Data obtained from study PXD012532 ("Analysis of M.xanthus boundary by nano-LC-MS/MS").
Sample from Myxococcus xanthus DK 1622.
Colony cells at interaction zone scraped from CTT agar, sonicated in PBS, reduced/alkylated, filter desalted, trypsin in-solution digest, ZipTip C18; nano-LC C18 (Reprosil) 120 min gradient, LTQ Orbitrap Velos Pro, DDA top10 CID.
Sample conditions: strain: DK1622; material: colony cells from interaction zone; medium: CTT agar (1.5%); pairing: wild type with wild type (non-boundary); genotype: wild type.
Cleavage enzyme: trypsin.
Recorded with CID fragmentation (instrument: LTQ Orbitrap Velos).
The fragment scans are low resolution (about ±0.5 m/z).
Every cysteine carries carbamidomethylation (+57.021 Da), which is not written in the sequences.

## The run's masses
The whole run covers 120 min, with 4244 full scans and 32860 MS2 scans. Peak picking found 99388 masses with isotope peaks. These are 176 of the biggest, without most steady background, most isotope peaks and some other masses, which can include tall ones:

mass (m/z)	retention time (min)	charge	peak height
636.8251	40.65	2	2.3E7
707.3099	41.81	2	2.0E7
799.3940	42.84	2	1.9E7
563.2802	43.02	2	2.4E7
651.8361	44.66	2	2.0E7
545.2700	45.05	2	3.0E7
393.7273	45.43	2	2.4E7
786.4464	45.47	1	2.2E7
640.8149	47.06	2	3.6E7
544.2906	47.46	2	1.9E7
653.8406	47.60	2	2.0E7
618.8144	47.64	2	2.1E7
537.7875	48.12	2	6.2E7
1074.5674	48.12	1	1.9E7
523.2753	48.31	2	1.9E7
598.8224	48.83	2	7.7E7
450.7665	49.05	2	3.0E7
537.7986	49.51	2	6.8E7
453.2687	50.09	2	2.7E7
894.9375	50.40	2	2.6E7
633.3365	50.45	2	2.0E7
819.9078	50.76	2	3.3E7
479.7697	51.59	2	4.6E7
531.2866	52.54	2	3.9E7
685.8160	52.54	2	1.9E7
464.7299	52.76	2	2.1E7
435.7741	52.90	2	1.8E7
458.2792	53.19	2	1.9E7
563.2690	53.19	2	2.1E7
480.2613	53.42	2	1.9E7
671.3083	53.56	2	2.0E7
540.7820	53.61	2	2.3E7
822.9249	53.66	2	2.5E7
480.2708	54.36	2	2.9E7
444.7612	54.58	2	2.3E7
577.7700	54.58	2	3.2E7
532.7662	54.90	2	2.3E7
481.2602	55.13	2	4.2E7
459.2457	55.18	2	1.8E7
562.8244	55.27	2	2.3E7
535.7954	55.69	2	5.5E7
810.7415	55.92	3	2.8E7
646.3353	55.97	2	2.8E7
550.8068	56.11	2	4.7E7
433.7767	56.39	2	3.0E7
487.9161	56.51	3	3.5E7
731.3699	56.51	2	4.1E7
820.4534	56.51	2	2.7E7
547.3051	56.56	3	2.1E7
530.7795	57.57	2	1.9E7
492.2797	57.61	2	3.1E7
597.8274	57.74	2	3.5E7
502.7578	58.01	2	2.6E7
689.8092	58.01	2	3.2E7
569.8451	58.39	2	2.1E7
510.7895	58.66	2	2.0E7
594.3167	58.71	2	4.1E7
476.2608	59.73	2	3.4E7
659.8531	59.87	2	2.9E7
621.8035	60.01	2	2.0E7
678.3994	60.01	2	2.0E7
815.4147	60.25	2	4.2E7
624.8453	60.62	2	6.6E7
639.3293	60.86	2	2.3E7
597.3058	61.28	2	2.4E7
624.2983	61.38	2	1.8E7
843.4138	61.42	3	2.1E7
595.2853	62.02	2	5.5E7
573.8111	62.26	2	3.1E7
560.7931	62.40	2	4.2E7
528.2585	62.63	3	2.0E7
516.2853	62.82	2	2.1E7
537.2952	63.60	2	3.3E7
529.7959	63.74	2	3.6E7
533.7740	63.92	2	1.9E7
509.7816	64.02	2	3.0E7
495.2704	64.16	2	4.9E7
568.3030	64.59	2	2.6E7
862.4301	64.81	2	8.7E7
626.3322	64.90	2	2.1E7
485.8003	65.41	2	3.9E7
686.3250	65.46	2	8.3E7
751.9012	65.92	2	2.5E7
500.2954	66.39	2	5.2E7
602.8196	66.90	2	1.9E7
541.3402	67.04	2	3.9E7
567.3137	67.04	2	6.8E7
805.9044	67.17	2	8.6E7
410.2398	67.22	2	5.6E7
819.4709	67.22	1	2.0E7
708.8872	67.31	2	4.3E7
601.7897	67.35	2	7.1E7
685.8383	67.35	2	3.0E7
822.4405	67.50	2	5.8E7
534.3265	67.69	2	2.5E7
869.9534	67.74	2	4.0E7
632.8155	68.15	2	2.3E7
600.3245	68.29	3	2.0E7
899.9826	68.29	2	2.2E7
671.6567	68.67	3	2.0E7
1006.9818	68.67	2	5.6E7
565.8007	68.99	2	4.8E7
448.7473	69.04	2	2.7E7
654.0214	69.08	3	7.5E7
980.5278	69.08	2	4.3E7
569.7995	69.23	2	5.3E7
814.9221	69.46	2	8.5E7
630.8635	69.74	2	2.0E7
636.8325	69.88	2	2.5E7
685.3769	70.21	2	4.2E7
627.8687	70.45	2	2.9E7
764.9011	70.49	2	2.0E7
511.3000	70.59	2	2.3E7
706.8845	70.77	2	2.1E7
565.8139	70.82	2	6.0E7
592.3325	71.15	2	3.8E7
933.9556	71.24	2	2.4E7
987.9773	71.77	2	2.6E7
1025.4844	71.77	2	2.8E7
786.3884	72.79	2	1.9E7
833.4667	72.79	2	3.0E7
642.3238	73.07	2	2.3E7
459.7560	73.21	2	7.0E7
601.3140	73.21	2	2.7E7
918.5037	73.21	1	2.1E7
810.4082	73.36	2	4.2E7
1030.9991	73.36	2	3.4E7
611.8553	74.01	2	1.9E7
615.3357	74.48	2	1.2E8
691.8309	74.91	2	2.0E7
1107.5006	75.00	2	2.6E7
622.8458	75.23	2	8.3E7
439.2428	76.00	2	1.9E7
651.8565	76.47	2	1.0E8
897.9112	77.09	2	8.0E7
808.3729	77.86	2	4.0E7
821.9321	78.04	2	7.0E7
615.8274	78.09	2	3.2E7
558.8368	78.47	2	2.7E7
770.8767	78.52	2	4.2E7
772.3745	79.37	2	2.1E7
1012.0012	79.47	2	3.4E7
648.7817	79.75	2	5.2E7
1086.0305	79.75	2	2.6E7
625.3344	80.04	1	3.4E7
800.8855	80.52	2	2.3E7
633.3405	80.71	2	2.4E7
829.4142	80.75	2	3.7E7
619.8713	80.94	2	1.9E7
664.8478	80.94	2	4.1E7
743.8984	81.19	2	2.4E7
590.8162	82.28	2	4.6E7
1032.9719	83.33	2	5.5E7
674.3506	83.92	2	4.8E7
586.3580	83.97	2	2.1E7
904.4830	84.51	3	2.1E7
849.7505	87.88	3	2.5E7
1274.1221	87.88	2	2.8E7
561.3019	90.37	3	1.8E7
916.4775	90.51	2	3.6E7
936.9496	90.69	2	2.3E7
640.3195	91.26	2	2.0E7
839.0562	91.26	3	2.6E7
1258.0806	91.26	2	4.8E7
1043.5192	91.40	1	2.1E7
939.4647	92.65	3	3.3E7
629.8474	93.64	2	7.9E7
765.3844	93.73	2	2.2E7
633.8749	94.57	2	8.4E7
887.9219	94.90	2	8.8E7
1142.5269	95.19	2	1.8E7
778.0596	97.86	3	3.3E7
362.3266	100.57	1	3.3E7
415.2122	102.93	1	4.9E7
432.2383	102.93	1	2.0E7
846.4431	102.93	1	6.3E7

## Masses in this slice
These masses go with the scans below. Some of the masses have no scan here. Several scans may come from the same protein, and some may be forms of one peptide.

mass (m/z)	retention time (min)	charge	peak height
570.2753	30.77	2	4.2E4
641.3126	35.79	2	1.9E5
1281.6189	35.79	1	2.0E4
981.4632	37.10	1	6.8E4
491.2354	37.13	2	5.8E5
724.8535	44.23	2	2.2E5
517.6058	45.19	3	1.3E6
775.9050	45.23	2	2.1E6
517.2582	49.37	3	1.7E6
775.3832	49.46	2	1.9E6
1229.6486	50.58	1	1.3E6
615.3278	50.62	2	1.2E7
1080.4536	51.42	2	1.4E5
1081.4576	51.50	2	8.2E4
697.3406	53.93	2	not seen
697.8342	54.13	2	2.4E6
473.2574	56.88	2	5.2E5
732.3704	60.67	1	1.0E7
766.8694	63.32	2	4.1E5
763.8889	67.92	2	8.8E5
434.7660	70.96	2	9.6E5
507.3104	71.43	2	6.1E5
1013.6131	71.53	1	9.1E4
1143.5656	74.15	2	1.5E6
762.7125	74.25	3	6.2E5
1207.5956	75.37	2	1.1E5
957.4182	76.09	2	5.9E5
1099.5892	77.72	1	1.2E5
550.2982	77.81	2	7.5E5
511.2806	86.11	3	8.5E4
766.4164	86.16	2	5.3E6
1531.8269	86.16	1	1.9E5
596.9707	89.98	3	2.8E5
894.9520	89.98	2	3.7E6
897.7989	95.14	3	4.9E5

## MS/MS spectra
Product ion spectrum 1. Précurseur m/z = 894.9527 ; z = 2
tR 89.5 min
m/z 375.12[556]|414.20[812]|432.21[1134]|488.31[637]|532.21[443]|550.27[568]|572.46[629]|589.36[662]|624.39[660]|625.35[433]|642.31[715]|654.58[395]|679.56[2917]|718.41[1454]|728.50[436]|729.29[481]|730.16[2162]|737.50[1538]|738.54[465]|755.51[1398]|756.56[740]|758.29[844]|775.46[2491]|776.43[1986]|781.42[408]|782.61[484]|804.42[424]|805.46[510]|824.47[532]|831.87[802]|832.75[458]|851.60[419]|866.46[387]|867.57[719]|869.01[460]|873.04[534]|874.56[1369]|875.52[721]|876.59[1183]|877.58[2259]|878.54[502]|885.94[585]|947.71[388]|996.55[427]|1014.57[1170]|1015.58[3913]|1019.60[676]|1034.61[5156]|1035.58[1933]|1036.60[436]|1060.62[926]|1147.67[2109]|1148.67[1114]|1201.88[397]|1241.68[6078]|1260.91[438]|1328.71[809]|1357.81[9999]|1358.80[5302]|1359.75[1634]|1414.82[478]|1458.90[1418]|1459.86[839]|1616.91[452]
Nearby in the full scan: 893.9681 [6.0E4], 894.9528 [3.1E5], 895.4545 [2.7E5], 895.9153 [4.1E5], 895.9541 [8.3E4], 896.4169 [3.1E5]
Fragment assignments: 488.31 y4; 589.36 y5; 718.41 y6; 775.46 y7; 874.56 y8; 1034.61 y9; 1147.67 y10; 1357.81 y12; 679.56 y12++; 1458.90 y13; 730.16 y13++; 432.21 b5; 642.31 b7; 755.51 b8; 1014.57 b10; 1414.82 b14; 572.46 y5-NH3; 414.20 b5-H2O; 624.39 b7-H2O; 737.50 b8-H2O; 996.55 b10-H2O; 885.94 prec-H2O++; 738.54 b8-H2O iso1; 756.56 b8 iso1; 875.52 y8 iso1; 1035.58 y9 iso1; 1148.67 y10 iso1; 1358.80 y12 iso1; 1459.86 y13 iso1
Interpretation: AAGMTPIICVGETLAER
Probability: 0.99
Also possible: nothing close

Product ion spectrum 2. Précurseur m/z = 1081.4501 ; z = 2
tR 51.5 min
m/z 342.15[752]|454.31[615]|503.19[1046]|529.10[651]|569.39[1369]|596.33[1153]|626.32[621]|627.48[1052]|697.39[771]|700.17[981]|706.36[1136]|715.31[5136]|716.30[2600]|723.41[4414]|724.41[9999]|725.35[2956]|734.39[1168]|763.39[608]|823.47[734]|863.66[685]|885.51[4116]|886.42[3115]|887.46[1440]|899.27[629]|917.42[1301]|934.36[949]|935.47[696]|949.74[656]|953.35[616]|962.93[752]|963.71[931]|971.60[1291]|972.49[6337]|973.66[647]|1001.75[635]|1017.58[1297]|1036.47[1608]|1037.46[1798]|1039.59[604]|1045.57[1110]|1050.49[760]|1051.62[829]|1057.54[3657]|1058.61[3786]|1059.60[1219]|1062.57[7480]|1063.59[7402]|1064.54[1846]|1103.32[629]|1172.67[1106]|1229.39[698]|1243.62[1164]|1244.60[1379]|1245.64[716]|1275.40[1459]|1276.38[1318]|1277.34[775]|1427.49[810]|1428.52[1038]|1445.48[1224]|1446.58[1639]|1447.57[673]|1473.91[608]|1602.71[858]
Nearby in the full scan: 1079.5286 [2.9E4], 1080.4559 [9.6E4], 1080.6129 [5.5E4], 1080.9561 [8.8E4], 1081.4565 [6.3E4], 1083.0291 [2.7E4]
Fragment assignments: 503.19 y4; 715.31 y6; 885.51 y8; 1057.54 y10; 1172.67 y11; 1243.62 y12; 917.42 b8; 1103.32 b10; 1275.40 b12; 1445.48 b14; 697.39 y6-H2O; 1039.59 y10-H2O; 962.93 y18-H2O++; 899.27 b8-H2O; 1427.49 b14-H2O; 1428.52 b14-NH3; 716.30 y6 iso1; 1276.38 b12 iso1
Interpretation: GCPEDENDADGDGIPDKLDK picked at isotope +2
Probability: 0.85
Also possible: nothing close

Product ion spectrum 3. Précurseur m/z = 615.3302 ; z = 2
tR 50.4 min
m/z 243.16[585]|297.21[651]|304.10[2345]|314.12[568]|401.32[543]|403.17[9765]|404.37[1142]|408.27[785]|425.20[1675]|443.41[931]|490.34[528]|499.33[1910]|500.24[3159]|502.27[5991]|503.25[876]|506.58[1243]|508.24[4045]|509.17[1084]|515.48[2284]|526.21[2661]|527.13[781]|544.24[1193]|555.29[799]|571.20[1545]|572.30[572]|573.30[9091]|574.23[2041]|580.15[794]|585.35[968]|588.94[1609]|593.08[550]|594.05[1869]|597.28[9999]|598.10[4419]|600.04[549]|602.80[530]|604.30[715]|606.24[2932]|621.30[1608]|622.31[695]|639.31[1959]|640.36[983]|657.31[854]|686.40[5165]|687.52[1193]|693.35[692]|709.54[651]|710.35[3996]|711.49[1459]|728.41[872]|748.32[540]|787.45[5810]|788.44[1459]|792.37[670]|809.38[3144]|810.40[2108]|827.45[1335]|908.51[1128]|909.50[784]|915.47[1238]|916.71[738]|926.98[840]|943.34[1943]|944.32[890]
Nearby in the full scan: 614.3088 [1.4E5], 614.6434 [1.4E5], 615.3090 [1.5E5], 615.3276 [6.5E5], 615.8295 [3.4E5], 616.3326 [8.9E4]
Fragment assignments: 304.10 y2; 403.17 y3; 502.27 y4; 573.30 y5; 686.40 y6; 787.45 y7; 915.47 y8; 515.48 y9++; 544.24 b5; 657.31 b6; 728.41 b7; 827.45 b8; 555.29 y5-H2O; 297.21 b3-H2O; 425.20 b4-H2O; 526.21 b5-H2O; 639.31 b6-H2O; 710.35 b7-H2O; 809.38 b8-H2O; 908.51 b9-H2O; 606.24 prec-H2O++; 503.25 y4 iso1; 574.23 y5 iso1; 640.36 b6-H2O iso1; 687.52 y6 iso1; 711.49 b7-H2O iso1; 788.44 y7 iso1
Interpretation: EANQTLAVVER
Probability: 0.99
Also possible: nothing close

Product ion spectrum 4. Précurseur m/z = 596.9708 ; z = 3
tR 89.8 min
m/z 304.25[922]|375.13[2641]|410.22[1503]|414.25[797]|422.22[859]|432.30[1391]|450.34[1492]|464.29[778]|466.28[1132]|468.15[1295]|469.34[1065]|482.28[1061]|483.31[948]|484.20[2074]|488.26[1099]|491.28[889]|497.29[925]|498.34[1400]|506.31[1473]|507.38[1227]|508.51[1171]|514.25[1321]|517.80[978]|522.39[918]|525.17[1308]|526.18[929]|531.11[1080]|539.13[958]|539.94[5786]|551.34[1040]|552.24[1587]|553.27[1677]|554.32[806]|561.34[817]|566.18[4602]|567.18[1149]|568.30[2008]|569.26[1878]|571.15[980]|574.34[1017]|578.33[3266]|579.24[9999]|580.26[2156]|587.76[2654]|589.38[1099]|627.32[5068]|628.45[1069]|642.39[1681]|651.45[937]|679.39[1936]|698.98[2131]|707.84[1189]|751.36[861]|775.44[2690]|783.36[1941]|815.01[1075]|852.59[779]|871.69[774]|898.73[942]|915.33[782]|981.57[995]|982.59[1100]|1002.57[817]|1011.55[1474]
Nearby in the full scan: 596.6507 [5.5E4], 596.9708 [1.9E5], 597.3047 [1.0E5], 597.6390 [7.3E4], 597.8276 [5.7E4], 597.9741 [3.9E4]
Same neutral mass as scan 1, at another charge and at about the same time. Shared peaks include scan 1's b5, b7, y4, y5, y7 and y12++.
Fragment assignments: 304.25 y2; 375.13 y3; 488.26 y4; 589.38 y5; 775.44 y7; 517.80 y9++; 574.34 y10++; 679.39 y12++; 432.30 b5; 642.39 b7; 915.33 b9; 651.45 b13++; 707.84 b14++; 414.25 b5-H2O
Interpretation: AAGMTPIICVGETLAER
Probability: 0.99
Also possible: nothing close

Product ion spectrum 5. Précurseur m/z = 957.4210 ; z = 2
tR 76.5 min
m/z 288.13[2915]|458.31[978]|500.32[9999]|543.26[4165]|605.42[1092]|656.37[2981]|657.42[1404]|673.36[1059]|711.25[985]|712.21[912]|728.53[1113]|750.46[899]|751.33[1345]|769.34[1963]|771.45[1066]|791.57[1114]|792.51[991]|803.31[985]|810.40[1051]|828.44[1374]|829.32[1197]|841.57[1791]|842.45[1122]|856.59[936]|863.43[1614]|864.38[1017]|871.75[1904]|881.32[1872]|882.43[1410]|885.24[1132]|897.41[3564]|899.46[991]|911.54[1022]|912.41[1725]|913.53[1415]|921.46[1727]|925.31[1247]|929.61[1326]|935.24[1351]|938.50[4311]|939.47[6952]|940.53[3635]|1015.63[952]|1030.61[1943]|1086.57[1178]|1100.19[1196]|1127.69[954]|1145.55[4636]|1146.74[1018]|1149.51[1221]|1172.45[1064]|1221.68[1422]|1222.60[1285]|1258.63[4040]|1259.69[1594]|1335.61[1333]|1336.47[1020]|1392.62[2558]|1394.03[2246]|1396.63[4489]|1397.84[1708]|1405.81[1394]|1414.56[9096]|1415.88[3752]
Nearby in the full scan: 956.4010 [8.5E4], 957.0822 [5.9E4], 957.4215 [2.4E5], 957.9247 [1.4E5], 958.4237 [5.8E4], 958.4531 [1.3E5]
Fragment assignments: 288.13 y2; 500.32 y4; 771.45 y7; 828.44 y8; 1030.61 y10; 1145.55 y11; 1258.63 y12; 1405.81 y13; 769.34 b6; 1086.57 b9; 1414.56 b13; 810.40 y8-H2O; 751.33 b6-H2O; 1396.63 b13-H2O; 656.37 y6 or b5; 1146.74 y11 iso1; 1259.69 y12 iso1
Interpretation: YDETFIDSDGDGVPDIR
Probability: 0.99
Also possible: nothing close

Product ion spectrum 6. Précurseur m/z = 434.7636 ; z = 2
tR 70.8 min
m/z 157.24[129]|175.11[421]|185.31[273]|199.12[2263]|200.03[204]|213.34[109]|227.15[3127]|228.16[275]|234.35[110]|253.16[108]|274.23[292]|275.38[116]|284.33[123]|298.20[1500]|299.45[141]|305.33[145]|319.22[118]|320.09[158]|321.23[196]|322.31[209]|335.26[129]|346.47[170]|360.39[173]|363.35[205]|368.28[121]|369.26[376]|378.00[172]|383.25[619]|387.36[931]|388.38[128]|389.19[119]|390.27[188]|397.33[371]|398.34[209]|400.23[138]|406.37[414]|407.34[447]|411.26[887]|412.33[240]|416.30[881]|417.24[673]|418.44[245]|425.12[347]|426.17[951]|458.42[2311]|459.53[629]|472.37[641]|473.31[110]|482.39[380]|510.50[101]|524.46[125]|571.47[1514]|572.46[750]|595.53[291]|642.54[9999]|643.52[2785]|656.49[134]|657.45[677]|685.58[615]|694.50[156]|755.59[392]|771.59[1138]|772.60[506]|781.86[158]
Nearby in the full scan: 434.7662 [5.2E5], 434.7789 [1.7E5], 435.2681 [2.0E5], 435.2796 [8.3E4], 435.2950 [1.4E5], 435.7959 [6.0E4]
Fragment assignments: 175.11 y1; 274.23 y2; 387.36 y3; 458.42 y4; 571.47 y5; 642.54 y6; 771.59 y7; 227.15 b2; 298.20 b3; 411.26 b4; 482.39 b5; 595.53 b6; 369.26 y3-H2O; 199.12 a2; 426.17 prec-H2O++; 388.38 y3 iso1; 412.33 b4 iso1; 459.53 y4 iso1; 572.46 y5 iso1; 643.52 y6 iso1; 772.60 y7 iso1
Interpretation: PEALALVR
Probability: 0.99
Also possible: nothing close

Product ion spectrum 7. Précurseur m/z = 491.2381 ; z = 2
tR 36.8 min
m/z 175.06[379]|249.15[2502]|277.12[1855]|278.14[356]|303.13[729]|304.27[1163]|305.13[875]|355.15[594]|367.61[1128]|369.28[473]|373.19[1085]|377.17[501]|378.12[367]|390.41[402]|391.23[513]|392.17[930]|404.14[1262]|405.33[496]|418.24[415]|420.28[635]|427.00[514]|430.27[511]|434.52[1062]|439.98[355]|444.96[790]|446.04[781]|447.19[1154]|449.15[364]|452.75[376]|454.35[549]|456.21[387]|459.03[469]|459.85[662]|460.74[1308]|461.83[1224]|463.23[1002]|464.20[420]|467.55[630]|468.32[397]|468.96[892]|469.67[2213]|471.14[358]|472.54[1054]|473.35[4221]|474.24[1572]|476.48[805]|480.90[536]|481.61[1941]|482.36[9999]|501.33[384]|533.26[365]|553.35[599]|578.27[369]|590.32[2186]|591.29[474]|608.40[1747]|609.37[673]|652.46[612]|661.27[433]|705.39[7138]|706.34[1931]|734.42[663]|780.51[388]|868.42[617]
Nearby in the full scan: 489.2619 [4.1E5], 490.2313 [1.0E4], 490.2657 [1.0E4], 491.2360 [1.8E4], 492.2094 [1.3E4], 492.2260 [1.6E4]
Fragment assignments: 175.06 y1; 303.13 y3; 404.14 y4; 533.26 y5; 590.32 y6; 705.39 y7; 868.42 y8; 277.12 b2; 392.17 b3; 449.15 b4; 578.27 b5; 661.27 b6-H2O; 249.15 a2; 482.36 prec-H2O++; 591.29 y6 iso1; 706.34 y7 iso1
Interpretation: LYDGETAGR
Probability: 0.99
Also possible: nothing close

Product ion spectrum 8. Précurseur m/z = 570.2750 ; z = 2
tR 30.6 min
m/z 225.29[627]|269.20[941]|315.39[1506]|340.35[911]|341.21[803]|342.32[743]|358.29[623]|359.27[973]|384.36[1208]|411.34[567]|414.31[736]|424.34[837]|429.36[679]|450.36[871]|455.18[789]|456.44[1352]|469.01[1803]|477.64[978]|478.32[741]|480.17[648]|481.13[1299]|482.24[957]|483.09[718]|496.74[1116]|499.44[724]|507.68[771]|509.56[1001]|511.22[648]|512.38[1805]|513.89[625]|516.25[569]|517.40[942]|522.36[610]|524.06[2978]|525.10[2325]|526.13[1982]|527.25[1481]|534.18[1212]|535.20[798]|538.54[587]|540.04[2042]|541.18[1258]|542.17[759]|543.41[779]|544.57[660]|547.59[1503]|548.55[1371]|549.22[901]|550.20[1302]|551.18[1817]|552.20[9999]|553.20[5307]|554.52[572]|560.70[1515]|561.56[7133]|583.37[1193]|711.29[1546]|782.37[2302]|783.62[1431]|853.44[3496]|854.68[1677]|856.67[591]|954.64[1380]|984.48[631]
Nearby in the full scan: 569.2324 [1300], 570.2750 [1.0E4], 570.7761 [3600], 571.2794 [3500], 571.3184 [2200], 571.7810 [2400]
Fragment assignments: 384.36 y3; 512.38 y4; 583.37 y5; 711.29 y6; 782.37 y7; 853.44 y8; 954.64 y9; 358.29 b4; 429.36 b5; 984.48 b10; 269.20 b3-H2O; 411.34 b5-H2O; 561.56 prec-H2O++
Interpretation: NATAAQAQEVH
Probability: 0.99
Also possible: nothing close

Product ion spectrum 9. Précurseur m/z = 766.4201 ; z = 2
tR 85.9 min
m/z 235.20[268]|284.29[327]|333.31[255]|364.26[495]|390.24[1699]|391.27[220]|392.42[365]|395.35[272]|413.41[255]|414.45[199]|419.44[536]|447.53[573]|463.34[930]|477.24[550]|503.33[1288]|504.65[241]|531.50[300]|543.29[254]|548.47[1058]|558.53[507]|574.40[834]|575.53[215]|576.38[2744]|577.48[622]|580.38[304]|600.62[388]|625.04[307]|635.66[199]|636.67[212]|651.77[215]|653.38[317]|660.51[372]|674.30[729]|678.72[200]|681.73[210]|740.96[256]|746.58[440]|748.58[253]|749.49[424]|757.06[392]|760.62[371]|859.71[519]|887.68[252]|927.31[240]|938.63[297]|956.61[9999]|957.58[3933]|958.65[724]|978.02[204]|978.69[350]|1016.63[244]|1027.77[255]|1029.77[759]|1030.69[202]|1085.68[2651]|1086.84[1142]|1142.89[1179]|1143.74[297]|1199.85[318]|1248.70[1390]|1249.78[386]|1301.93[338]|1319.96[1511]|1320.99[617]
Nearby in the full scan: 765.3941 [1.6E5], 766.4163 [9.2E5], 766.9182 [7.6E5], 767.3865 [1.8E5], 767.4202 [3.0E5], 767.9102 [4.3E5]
Fragment assignments: 333.31 y3; 390.24 y4; 503.33 y5; 574.40 y6; 760.62 y7; 859.71 y8; 956.61 y9; 1085.68 y10; 1248.70 y11; 625.04 y11++; 1319.96 y12; 660.51 y12++; 284.29 b3; 447.53 b4; 576.38 b5; 1029.77 b9; 1142.89 b10; 1199.85 b11; 938.63 y9-H2O; 558.53 b5-H2O; 419.44 a4; 548.47 a5; 391.27 y4 iso1; 575.53 y6 iso1; 577.48 b5 iso1; 957.58 y9 iso1; 1030.69 b9 iso1; 1086.84 y10 iso1; 1143.74 b10 iso1; 1249.78 y11 iso1; 1320.99 y12 iso1
Interpretation: VLAYEPVWAIGTGR
Probability: 0.99
Also possible: nothing close

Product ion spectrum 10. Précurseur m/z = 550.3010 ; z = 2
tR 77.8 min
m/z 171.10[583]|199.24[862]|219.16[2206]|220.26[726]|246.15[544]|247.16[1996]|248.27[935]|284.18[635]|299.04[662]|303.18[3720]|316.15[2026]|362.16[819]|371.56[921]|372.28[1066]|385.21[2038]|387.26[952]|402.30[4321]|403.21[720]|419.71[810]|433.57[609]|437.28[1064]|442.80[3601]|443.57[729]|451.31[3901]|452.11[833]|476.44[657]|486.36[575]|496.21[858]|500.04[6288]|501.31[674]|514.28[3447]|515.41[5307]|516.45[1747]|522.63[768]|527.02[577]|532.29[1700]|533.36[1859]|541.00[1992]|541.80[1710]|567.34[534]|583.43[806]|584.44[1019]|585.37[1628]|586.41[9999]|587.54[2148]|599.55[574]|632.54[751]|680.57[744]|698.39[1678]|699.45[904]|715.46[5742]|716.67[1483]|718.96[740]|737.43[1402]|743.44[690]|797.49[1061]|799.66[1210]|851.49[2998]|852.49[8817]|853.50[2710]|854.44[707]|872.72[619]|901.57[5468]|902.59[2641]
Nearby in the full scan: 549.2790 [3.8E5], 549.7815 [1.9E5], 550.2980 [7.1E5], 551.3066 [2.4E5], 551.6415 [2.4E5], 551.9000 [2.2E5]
Fragment assignments: 246.15 y2; 303.18 y3; 402.30 y4; 515.41 y5; 586.41 y6; 715.46 y7; 901.57 y8; 451.31 y8++; 500.04 y9++; 199.24 b2; 385.21 b3; 514.28 b4; 585.37 b5; 698.39 b6; 797.49 b7; 854.44 b8; 496.21 b4-H2O; 567.34 b5-H2O; 171.10 a2; 486.36 a4; 403.21 y4 iso1; 516.45 y5 iso1; 587.54 y6 iso1; 699.45 b6 iso1; 902.59 y8 iso1
Interpretation: TPWEALVGAR
Probability: 0.99
Also possible: nothing close

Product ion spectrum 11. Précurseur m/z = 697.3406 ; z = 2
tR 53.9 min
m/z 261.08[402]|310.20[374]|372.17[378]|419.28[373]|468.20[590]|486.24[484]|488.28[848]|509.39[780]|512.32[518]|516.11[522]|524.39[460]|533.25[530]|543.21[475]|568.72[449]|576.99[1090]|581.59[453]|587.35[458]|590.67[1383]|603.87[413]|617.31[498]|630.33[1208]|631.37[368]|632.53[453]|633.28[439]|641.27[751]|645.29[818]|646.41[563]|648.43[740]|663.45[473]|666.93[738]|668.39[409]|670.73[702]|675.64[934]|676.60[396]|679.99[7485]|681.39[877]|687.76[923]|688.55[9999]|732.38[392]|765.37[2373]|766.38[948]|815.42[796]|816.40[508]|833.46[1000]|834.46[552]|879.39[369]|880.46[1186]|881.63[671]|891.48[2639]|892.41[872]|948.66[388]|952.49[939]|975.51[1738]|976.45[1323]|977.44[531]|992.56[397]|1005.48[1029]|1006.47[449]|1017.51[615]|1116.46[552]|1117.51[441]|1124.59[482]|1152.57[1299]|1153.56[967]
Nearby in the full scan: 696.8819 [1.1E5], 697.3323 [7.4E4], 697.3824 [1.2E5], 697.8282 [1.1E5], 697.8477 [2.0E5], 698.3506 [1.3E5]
Fragment assignments: 261.08 y2; 488.28 y4; 617.31 y5; 732.38 y6; 833.46 y7; 1005.48 y9; 1152.57 y10; 576.99 y10++; 815.42 y7-H2O; 372.17 b3-NH3; 543.21 b5-H2O; 645.29 b6-NH3; 1017.51 b9-NH3; 1116.46 b10-NH3; 533.25 a5; 688.55 prec-H2O++; 834.46 y7 iso1; 1117.51 b10-NH3 iso1; 1153.56 y10 iso1
Interpretation: QLFGDTDEQVNK
Probability: 0.90
Also possible: nothing close

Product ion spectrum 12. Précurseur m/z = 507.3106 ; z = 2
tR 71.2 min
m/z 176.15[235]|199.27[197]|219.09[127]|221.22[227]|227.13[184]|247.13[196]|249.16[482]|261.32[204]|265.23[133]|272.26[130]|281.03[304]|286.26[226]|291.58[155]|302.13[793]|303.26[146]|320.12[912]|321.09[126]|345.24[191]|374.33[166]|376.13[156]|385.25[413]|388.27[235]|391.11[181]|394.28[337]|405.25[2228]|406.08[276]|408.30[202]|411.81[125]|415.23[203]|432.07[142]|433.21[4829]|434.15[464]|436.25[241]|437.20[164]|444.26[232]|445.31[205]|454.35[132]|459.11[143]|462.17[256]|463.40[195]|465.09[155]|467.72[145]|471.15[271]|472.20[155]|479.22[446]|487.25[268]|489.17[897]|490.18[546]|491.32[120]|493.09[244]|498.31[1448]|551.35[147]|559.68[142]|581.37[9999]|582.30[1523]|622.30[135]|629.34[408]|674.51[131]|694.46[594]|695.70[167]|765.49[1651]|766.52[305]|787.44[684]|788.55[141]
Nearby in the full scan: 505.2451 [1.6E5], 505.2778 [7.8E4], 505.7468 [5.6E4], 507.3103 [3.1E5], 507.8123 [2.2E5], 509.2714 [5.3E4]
Fragment assignments: 385.25 y3; 581.37 y5; 694.46 y6; 765.49 y7; 249.16 b2; 320.12 b3; 433.21 b4; 629.34 b6; 302.13 b3-H2O; 415.23 b4-H2O; 221.22 a2; 405.25 a4; 498.31 prec-H2O++; 434.15 b4 iso1; 582.30 y5 iso1; 766.52 y7 iso1
Interpretation: FTALPVPIR
Probability: 0.99
Also possible: nothing close

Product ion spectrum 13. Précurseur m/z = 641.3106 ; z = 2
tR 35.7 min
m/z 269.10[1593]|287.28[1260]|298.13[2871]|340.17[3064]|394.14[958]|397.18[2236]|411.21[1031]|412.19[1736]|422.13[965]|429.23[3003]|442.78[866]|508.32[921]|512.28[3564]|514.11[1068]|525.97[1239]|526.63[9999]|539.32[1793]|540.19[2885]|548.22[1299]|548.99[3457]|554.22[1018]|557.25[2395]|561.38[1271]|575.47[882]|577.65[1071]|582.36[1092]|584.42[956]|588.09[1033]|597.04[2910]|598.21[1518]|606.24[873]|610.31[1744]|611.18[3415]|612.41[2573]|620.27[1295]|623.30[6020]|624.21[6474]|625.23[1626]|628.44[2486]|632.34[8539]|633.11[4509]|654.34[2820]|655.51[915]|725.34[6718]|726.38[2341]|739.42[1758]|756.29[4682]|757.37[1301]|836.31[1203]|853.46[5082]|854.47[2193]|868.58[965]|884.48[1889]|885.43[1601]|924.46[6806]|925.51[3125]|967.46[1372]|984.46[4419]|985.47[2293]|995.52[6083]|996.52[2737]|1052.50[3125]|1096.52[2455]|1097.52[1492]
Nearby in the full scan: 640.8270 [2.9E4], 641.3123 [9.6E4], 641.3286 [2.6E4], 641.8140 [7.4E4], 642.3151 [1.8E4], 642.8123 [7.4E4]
Compared with scan 8, the neutral mass is about 142.07 Da heavier. Shared peaks include that scan's b5 and b10. Moved by the same mass: scan 8's y4 to 654.34 (y6 here), y5 to 725.34 (y7 here), y6 to 853.46 (y8 here), y7 to 924.46 (y9 here), y8 to 995.52 (y10 here).
Fragment assignments: 298.13 y3; 397.18 y4; 654.34 y6; 725.34 y7; 853.46 y8; 924.46 y9; 995.52 y10; 1096.52 y11; 548.99 y11++; 584.42 y12++; 287.28 b3; 429.23 b5; 557.25 b6; 628.44 b7; 756.29 b8; 984.46 b10; 508.32 y5-H2O; 269.10 b3-H2O; 340.17 b4-H2O; 411.21 b5-H2O; 412.19 b5-NH3; 539.32 b6-H2O; 610.31 b7-H2O; 739.42 b8-NH3; 967.46 b10-NH3; 632.34 prec-H2O++; 655.51 y6 iso1; 726.38 y7 iso1; 757.37 b8 iso1; 854.47 y8 iso1; 925.51 y9 iso1; 985.47 b10 iso1; 996.52 y10 iso1; 1097.52 y11 iso1
Interpretation: NATAAQAQEVHAA
Probability: 0.99
Also possible: nothing close

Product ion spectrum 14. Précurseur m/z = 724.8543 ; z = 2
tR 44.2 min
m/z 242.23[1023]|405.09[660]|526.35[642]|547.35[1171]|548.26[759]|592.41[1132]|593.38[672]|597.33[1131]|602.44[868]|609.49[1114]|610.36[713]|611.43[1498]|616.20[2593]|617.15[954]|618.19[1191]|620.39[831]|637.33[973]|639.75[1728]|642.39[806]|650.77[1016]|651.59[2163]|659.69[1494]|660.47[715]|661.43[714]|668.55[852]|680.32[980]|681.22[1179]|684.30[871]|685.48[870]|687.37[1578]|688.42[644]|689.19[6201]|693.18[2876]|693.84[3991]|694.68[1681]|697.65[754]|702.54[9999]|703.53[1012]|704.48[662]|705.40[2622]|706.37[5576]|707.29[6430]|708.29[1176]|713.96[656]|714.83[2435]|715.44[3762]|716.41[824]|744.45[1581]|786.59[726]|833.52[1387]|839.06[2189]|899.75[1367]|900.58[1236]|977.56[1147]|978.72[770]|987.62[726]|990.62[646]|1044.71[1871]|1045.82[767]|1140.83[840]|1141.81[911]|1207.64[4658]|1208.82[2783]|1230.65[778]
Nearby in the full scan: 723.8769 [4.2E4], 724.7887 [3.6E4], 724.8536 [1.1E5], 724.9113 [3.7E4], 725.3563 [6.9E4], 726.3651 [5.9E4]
Fragment assignments: 744.45 y7; 987.62 y10; 1207.64 y12; 668.55 y13++; 242.23 b2; 705.40 b7; 833.52 b8; 1230.65 b12; 651.59 b13++; 687.37 b7-H2O; 715.44 prec-H2O++; 1208.82 y12 iso1
Interpretation: IQYGGSVKPDNAAE
Probability: 0.99
Also possible: nothing close

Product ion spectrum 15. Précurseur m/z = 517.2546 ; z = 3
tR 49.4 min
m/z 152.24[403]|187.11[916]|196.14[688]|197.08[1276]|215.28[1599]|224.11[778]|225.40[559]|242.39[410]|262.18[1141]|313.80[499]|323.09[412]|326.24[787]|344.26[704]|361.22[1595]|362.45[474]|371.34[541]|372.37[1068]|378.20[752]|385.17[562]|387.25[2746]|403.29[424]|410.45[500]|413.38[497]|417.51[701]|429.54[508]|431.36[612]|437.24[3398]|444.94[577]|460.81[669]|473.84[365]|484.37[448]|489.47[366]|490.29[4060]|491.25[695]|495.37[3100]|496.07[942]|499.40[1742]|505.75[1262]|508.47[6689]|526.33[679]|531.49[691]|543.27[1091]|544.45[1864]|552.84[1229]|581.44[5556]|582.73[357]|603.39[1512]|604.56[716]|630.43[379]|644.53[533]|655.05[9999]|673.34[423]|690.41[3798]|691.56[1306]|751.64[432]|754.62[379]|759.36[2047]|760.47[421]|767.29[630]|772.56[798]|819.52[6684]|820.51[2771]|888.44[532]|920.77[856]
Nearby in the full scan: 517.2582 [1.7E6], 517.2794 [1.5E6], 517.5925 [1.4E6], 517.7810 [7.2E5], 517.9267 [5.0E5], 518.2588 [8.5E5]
Fragment assignments: 644.53 y5; 387.25 y6++; 495.37 y8++; 552.84 y9++; 581.44 y10++; 655.05 y11++; 437.24 y11+++; 499.40 y4-NH3; 543.27 b5-H2O; 759.36 b7-H2O; 361.22 a3; 760.47 b7-H2O iso1
Interpretation: QLFGDTDEQVNKR
Probability: 0.99
Also possible: nothing close

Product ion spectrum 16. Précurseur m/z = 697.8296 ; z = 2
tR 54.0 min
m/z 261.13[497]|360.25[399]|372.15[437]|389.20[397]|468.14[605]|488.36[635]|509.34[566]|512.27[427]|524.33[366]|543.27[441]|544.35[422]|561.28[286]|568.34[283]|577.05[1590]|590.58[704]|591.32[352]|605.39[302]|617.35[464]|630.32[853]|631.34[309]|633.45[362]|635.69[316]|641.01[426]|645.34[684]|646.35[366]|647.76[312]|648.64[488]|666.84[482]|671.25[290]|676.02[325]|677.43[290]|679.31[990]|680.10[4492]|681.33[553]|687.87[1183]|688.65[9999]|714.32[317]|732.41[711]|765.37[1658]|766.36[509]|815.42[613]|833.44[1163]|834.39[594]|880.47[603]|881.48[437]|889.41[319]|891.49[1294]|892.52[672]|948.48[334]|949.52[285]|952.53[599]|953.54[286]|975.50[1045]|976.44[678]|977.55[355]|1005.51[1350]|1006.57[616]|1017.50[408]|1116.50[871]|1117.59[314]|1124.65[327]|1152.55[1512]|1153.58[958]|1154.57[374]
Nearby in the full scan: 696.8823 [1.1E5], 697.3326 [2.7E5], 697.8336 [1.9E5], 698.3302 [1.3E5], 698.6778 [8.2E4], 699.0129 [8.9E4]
Fragment assignments: 261.13 y2; 360.25 y3; 488.36 y4; 617.35 y5; 732.41 y6; 833.44 y7; 948.48 y8; 1005.51 y9; 1152.55 y10; 577.05 y10++; 389.20 b3; 561.28 b5; 714.32 y6-H2O; 815.42 y7-H2O; 372.15 b3-NH3; 543.27 b5-H2O; 645.34 b6-NH3; 889.41 b8-NH3; 1017.50 b9-NH3; 1116.50 b10-NH3; 688.65 prec-H2O++; 646.35 b6-NH3 iso1; 834.39 y7 iso1; 1117.59 b10-NH3 iso1; 1153.58 y10 iso1
Interpretation: QLFGDTDEQVNK picked at isotope +1
Probability: 0.98
Also possible: nothing close

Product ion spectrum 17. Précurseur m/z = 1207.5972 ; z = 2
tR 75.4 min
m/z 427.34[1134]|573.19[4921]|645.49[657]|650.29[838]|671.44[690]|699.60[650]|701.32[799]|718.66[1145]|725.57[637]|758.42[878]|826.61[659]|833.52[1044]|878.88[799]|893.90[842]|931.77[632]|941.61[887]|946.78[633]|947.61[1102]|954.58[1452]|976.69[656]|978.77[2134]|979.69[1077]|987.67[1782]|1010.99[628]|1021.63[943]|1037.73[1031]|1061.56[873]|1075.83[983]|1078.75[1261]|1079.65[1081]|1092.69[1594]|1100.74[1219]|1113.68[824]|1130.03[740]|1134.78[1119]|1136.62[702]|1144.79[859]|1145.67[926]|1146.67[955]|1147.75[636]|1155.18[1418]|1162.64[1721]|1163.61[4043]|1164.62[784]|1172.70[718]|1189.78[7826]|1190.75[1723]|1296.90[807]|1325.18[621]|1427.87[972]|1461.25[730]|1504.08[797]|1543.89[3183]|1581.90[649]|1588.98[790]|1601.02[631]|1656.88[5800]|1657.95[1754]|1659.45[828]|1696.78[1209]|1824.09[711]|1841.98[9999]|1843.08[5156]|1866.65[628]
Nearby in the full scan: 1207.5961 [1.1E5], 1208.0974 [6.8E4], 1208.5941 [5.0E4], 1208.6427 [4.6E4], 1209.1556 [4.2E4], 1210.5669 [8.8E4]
Fragment assignments: 573.19 y6; 701.32 y7; 758.42 y8; 1113.68 y11; 1581.90 y16; 833.52 b8; 1543.89 b15; 1656.88 b16; 1841.98 b18; 1134.78 b22++; 1824.09 b18-H2O; 1657.95 b16 iso1; 1843.08 b18 iso1
Interpretation: IQYGGSVKPDNAAELLGQPDVDGA
Probability: 0.90
Also possible: nothing close

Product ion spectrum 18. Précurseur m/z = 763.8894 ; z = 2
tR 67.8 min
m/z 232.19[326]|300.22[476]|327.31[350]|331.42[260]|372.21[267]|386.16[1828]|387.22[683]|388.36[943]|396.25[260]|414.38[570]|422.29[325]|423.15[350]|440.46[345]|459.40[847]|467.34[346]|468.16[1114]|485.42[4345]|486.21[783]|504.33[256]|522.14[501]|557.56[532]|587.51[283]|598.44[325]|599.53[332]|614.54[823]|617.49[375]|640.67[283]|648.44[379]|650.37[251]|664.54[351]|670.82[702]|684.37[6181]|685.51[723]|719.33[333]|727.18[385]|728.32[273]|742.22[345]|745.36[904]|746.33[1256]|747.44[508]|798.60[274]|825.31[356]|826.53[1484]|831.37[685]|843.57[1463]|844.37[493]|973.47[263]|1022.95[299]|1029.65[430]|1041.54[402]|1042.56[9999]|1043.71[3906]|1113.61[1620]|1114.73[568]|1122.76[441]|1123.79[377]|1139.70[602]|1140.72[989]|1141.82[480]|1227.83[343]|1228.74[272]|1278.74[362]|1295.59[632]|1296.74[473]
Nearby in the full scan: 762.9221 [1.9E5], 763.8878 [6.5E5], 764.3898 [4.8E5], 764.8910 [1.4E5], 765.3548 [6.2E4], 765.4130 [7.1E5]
Fragment assignments: 232.19 y2; 331.42 y3; 388.36 y4; 459.40 y5; 587.51 y7; 684.37 y8; 1042.56 y11; 1113.61 y12; 557.56 y12++; 1227.83 y13; 614.54 y13++; 300.22 b3; 414.38 b4; 485.42 b5; 843.57 b8; 1139.70 b12; 396.25 b4-H2O; 467.34 b5-H2O; 468.16 b5-NH3; 826.53 b8-NH3; 1122.76 b12-NH3; 1278.74 b14-NH3; 386.16 a4; 685.51 y8 iso1; 844.37 b8 iso1; 1043.71 y11 iso1; 1114.73 y12 iso1; 1123.79 b12-NH3 iso1; 1228.74 y13 iso1
Interpretation: DALNAPNFPGAAGVGR
Probability: 0.99
Also possible: nothing close

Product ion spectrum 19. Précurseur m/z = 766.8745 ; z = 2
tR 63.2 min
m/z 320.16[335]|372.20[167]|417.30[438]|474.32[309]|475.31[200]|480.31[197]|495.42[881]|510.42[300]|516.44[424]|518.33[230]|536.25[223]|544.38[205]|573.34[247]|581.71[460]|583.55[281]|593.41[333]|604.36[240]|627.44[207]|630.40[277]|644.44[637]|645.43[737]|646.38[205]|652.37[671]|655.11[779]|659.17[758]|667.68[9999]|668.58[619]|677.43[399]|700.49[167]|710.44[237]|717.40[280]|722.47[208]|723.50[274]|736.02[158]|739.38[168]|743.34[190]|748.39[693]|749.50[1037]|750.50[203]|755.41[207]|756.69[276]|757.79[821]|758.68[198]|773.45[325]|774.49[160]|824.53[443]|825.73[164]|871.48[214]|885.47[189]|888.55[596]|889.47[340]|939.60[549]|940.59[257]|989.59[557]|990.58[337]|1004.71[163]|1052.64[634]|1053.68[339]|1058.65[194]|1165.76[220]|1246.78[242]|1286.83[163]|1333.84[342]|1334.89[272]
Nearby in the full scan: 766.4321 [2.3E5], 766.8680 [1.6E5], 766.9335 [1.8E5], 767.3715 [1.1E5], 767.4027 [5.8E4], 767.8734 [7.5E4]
Fragment assignments: 417.30 y3; 516.44 y4; 644.44 y5; 773.45 y6; 888.55 y7; 989.59 y8; 495.42 y8++; 544.38 b5; 645.43 b6; 889.47 b8; 755.41 y6-H2O; 743.34 b7-NH3; 757.79 prec-H2O++; 646.38 b6 iso1; 774.49 y6 iso1; 990.58 y8 iso1
Interpretation: [-17.0265]-QLFGDTDEQVNKR
Probability: 0.99
Also possible: nothing close

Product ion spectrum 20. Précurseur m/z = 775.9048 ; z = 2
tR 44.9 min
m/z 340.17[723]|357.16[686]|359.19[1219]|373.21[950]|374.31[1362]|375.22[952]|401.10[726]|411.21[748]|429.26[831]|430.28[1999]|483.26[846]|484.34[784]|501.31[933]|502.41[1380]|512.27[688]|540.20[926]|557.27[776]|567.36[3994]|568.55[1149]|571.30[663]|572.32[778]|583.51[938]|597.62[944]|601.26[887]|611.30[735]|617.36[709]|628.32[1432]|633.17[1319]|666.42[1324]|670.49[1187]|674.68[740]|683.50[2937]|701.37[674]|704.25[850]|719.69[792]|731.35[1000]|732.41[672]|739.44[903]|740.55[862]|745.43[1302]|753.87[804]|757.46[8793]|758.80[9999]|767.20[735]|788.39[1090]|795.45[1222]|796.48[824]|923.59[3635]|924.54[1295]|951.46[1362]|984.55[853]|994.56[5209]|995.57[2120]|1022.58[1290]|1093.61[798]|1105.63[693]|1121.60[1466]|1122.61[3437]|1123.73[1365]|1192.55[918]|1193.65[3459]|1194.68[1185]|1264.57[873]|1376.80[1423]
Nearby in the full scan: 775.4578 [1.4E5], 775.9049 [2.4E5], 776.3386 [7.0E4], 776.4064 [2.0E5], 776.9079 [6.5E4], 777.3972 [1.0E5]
Against scan 13, this peptide measures about 269.19 Da heavier. The peaks in common include that scan's b5, b6, b7 and b10. Shifted by that mass: scan 13's y3 to 567.36 (y5 here), y4 to 666.42 (y6 here), y6 to 923.59 (y8 here), y7 to 994.56 (y9 here), y8 to 1122.61 (y10 here).
Fragment assignments: 359.19 y3; 430.28 y4; 567.36 y5; 666.42 y6; 795.45 y7; 923.59 y8; 994.56 y9; 1122.61 y10; 1193.65 y11; 597.62 y11++; 1264.57 y12; 683.50 y13++; 429.26 b5; 557.27 b6; 628.32 b7; 984.55 b10; 1121.60 b11; 1192.55 b12; 1376.80 b14; 1105.63 y10-NH3; 340.17 b4-H2O; 411.21 b5-H2O; 540.20 b6-NH3; 611.30 b7-NH3; 739.44 b8-NH3; 401.10 a5; 1093.61 a11; 568.55 y5 iso1; 924.54 y8 iso1; 995.57 y9 iso1; 1123.73 y10 iso1; 1194.68 y11 iso1
Interpretation: NATAAQAQEVHAAIR
Probability: 0.99
Also possible: nothing close

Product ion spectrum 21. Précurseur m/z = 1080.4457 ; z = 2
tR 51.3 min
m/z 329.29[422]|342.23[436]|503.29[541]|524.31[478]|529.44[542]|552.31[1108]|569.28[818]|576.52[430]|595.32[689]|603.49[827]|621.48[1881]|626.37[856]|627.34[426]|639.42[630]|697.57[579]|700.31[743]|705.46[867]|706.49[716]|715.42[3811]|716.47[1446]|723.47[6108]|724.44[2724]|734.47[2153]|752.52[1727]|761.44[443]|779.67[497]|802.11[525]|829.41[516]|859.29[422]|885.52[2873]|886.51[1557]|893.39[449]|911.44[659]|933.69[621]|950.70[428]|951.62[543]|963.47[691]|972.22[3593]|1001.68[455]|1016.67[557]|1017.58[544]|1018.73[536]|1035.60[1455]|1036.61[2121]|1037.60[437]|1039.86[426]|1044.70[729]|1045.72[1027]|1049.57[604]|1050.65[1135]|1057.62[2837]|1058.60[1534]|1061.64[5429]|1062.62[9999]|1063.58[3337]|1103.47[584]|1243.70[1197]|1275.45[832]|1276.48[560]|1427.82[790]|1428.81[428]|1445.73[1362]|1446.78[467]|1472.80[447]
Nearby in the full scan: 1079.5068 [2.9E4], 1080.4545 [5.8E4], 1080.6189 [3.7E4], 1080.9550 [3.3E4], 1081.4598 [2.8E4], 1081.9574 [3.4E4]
Fragment assignments: 503.29 y4; 715.42 y6; 885.52 y8; 1057.62 y10; 529.44 y10++; 1243.70 y12; 1472.80 y14; 972.22 y18++; 1103.47 b10; 1275.45 b12; 1445.73 b14; 716.47 y6 iso1; 886.51 y8 iso1; 1058.60 y10 iso1; 1276.48 b12 iso1; 1446.78 b14 iso1
Interpretation: GCPEDENDADGDGIPDKLDK
Probability: 0.90
Also possible: nothing close

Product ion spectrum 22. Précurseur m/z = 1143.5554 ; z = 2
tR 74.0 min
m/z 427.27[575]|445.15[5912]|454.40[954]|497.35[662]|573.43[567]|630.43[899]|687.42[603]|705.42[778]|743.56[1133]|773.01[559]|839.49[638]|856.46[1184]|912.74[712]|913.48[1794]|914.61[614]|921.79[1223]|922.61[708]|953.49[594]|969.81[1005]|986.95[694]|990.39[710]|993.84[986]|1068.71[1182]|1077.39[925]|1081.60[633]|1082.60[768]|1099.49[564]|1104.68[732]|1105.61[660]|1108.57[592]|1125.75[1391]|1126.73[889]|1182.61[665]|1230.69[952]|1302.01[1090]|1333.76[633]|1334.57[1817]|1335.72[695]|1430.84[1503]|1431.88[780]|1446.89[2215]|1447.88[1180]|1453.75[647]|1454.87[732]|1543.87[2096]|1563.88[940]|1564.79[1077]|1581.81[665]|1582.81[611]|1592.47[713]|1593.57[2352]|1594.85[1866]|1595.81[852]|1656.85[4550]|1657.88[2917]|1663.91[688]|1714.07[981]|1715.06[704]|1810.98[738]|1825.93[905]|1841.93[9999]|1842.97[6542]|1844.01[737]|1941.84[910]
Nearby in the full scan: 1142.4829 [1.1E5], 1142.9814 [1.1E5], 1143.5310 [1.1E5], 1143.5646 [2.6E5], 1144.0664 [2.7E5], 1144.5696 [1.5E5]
Compared with scan 17, the neutral mass is about 128.08 Da lighter. The peaks in common include that scan's b15, b16 and b18. Shifted by that mass: that scan's b8 to 705.42 (b7 here), y6 to 445.15 (y4 here), y7 to 573.43 (y5 here), y8 to 630.43 (y6 here), y16 to 1453.75 (y14 here).
Fragment assignments: 445.15 y4; 573.43 y5; 630.43 y6; 743.56 y7; 856.46 y8; 1453.75 y14; 1581.81 y15; 705.42 b7; 1230.69 b12; 1430.84 b14; 1543.87 b15; 1656.85 b16; 1714.07 b17; 1841.93 b18; 921.79 b18++; 1077.39 b21++; 427.27 y4-H2O; 839.49 y8-NH3; 1563.88 y15-H2O; 1564.79 y15-NH3; 1663.91 y16-NH3; 687.42 b7-H2O; 913.48 b9-NH3; 914.61 b9-NH3 iso1; 1431.88 b14 iso1; 1454.87 y14 iso1; 1582.81 y15 iso1; 1657.88 b16 iso1; 1715.06 b17 iso1; 1842.97 b18 iso1
Interpretation: IQYGGSVKPDNAAELLGQPDVD
Probability: 0.99
Also possible: nothing close

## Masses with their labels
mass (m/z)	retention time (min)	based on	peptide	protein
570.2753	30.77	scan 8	NATAAQAQEVH	tpiA
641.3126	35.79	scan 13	NATAAQAQEVHAA	tpiA
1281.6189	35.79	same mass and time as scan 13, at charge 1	NATAAQAQEVHAA	tpiA
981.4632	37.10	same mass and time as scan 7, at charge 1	LYDGETAGR	tpiA
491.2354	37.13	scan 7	LYDGETAGR	tpiA
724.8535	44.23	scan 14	IQYGGSVKPDNAAE	tpiA
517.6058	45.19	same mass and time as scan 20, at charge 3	NATAAQAQEVHAAIR	tpiA
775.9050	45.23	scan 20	NATAAQAQEVHAAIR	tpiA
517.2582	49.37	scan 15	QLFGDTDEQVNKR	tpiA
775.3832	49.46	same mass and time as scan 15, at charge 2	QLFGDTDEQVNKR	tpiA
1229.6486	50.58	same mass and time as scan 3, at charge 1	EANQTLAVVER	tpiA
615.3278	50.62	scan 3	EANQTLAVVER	tpiA
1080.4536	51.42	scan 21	GCPEDENDADGDGIPDKLDK	OmpA domain protein (Q1DAK4)
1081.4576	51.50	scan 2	GCPEDENDADGDGIPDKLDK picked at isotope +2	OmpA domain protein (Q1DAK4)
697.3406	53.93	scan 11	QLFGDTDEQVNK	tpiA
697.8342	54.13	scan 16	QLFGDTDEQVNK picked at isotope +1	tpiA
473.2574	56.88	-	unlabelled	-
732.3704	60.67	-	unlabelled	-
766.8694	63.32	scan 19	[-17.0265]-QLFGDTDEQVNKR	tpiA
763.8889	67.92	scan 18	DALNAPNFPGAAGVGR	OmpA domain protein (Q1DAK4)
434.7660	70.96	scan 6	PEALALVR	tpiA
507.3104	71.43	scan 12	FTALPVPIR	OmpA domain protein (Q1DAK4)
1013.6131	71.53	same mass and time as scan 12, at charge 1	FTALPVPIR	OmpA domain protein (Q1DAK4)
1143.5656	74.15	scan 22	IQYGGSVKPDNAAELLGQPDVD	tpiA
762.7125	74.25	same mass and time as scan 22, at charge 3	IQYGGSVKPDNAAELLGQPDVD	tpiA
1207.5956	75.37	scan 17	IQYGGSVKPDNAAELLGQPDVDGA	tpiA
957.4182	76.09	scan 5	YDETFIDSDGDGVPDIR	OmpA domain protein (Q1DAK4)
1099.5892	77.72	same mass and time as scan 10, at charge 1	TPWEALVGAR	OmpA domain protein (Q1DAK4)
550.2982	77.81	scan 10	TPWEALVGAR	OmpA domain protein (Q1DAK4)
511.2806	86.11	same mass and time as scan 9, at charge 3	VLAYEPVWAIGTGR	tpiA
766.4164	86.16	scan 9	VLAYEPVWAIGTGR	tpiA
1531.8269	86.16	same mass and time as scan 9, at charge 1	VLAYEPVWAIGTGR	tpiA
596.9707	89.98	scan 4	AAGMTPIICVGETLAER	tpiA
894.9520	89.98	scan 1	AAGMTPIICVGETLAER	tpiA
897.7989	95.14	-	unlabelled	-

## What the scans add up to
- Scans 1, 3, 4, 6, 7, 8, 9, 11, 13, 14, 15, 16, 17, 19, 20 and 22: 13 peptides of Triosephosphate isomerase (tpiA, Q1D8I9). These scans cover residues 21-28, 105-117, 123-150, 168-196, 202-210 and 213-236 of its 256 residues.
- Scans 2, 5, 10, 12, 18 and 21: 5 peptides of OmpA domain protein (MXAN_2090, Q1DAK4). These scans cover residues 130-145, 203-211, 280-289, 325-341 and 419-438 of its 639 residues.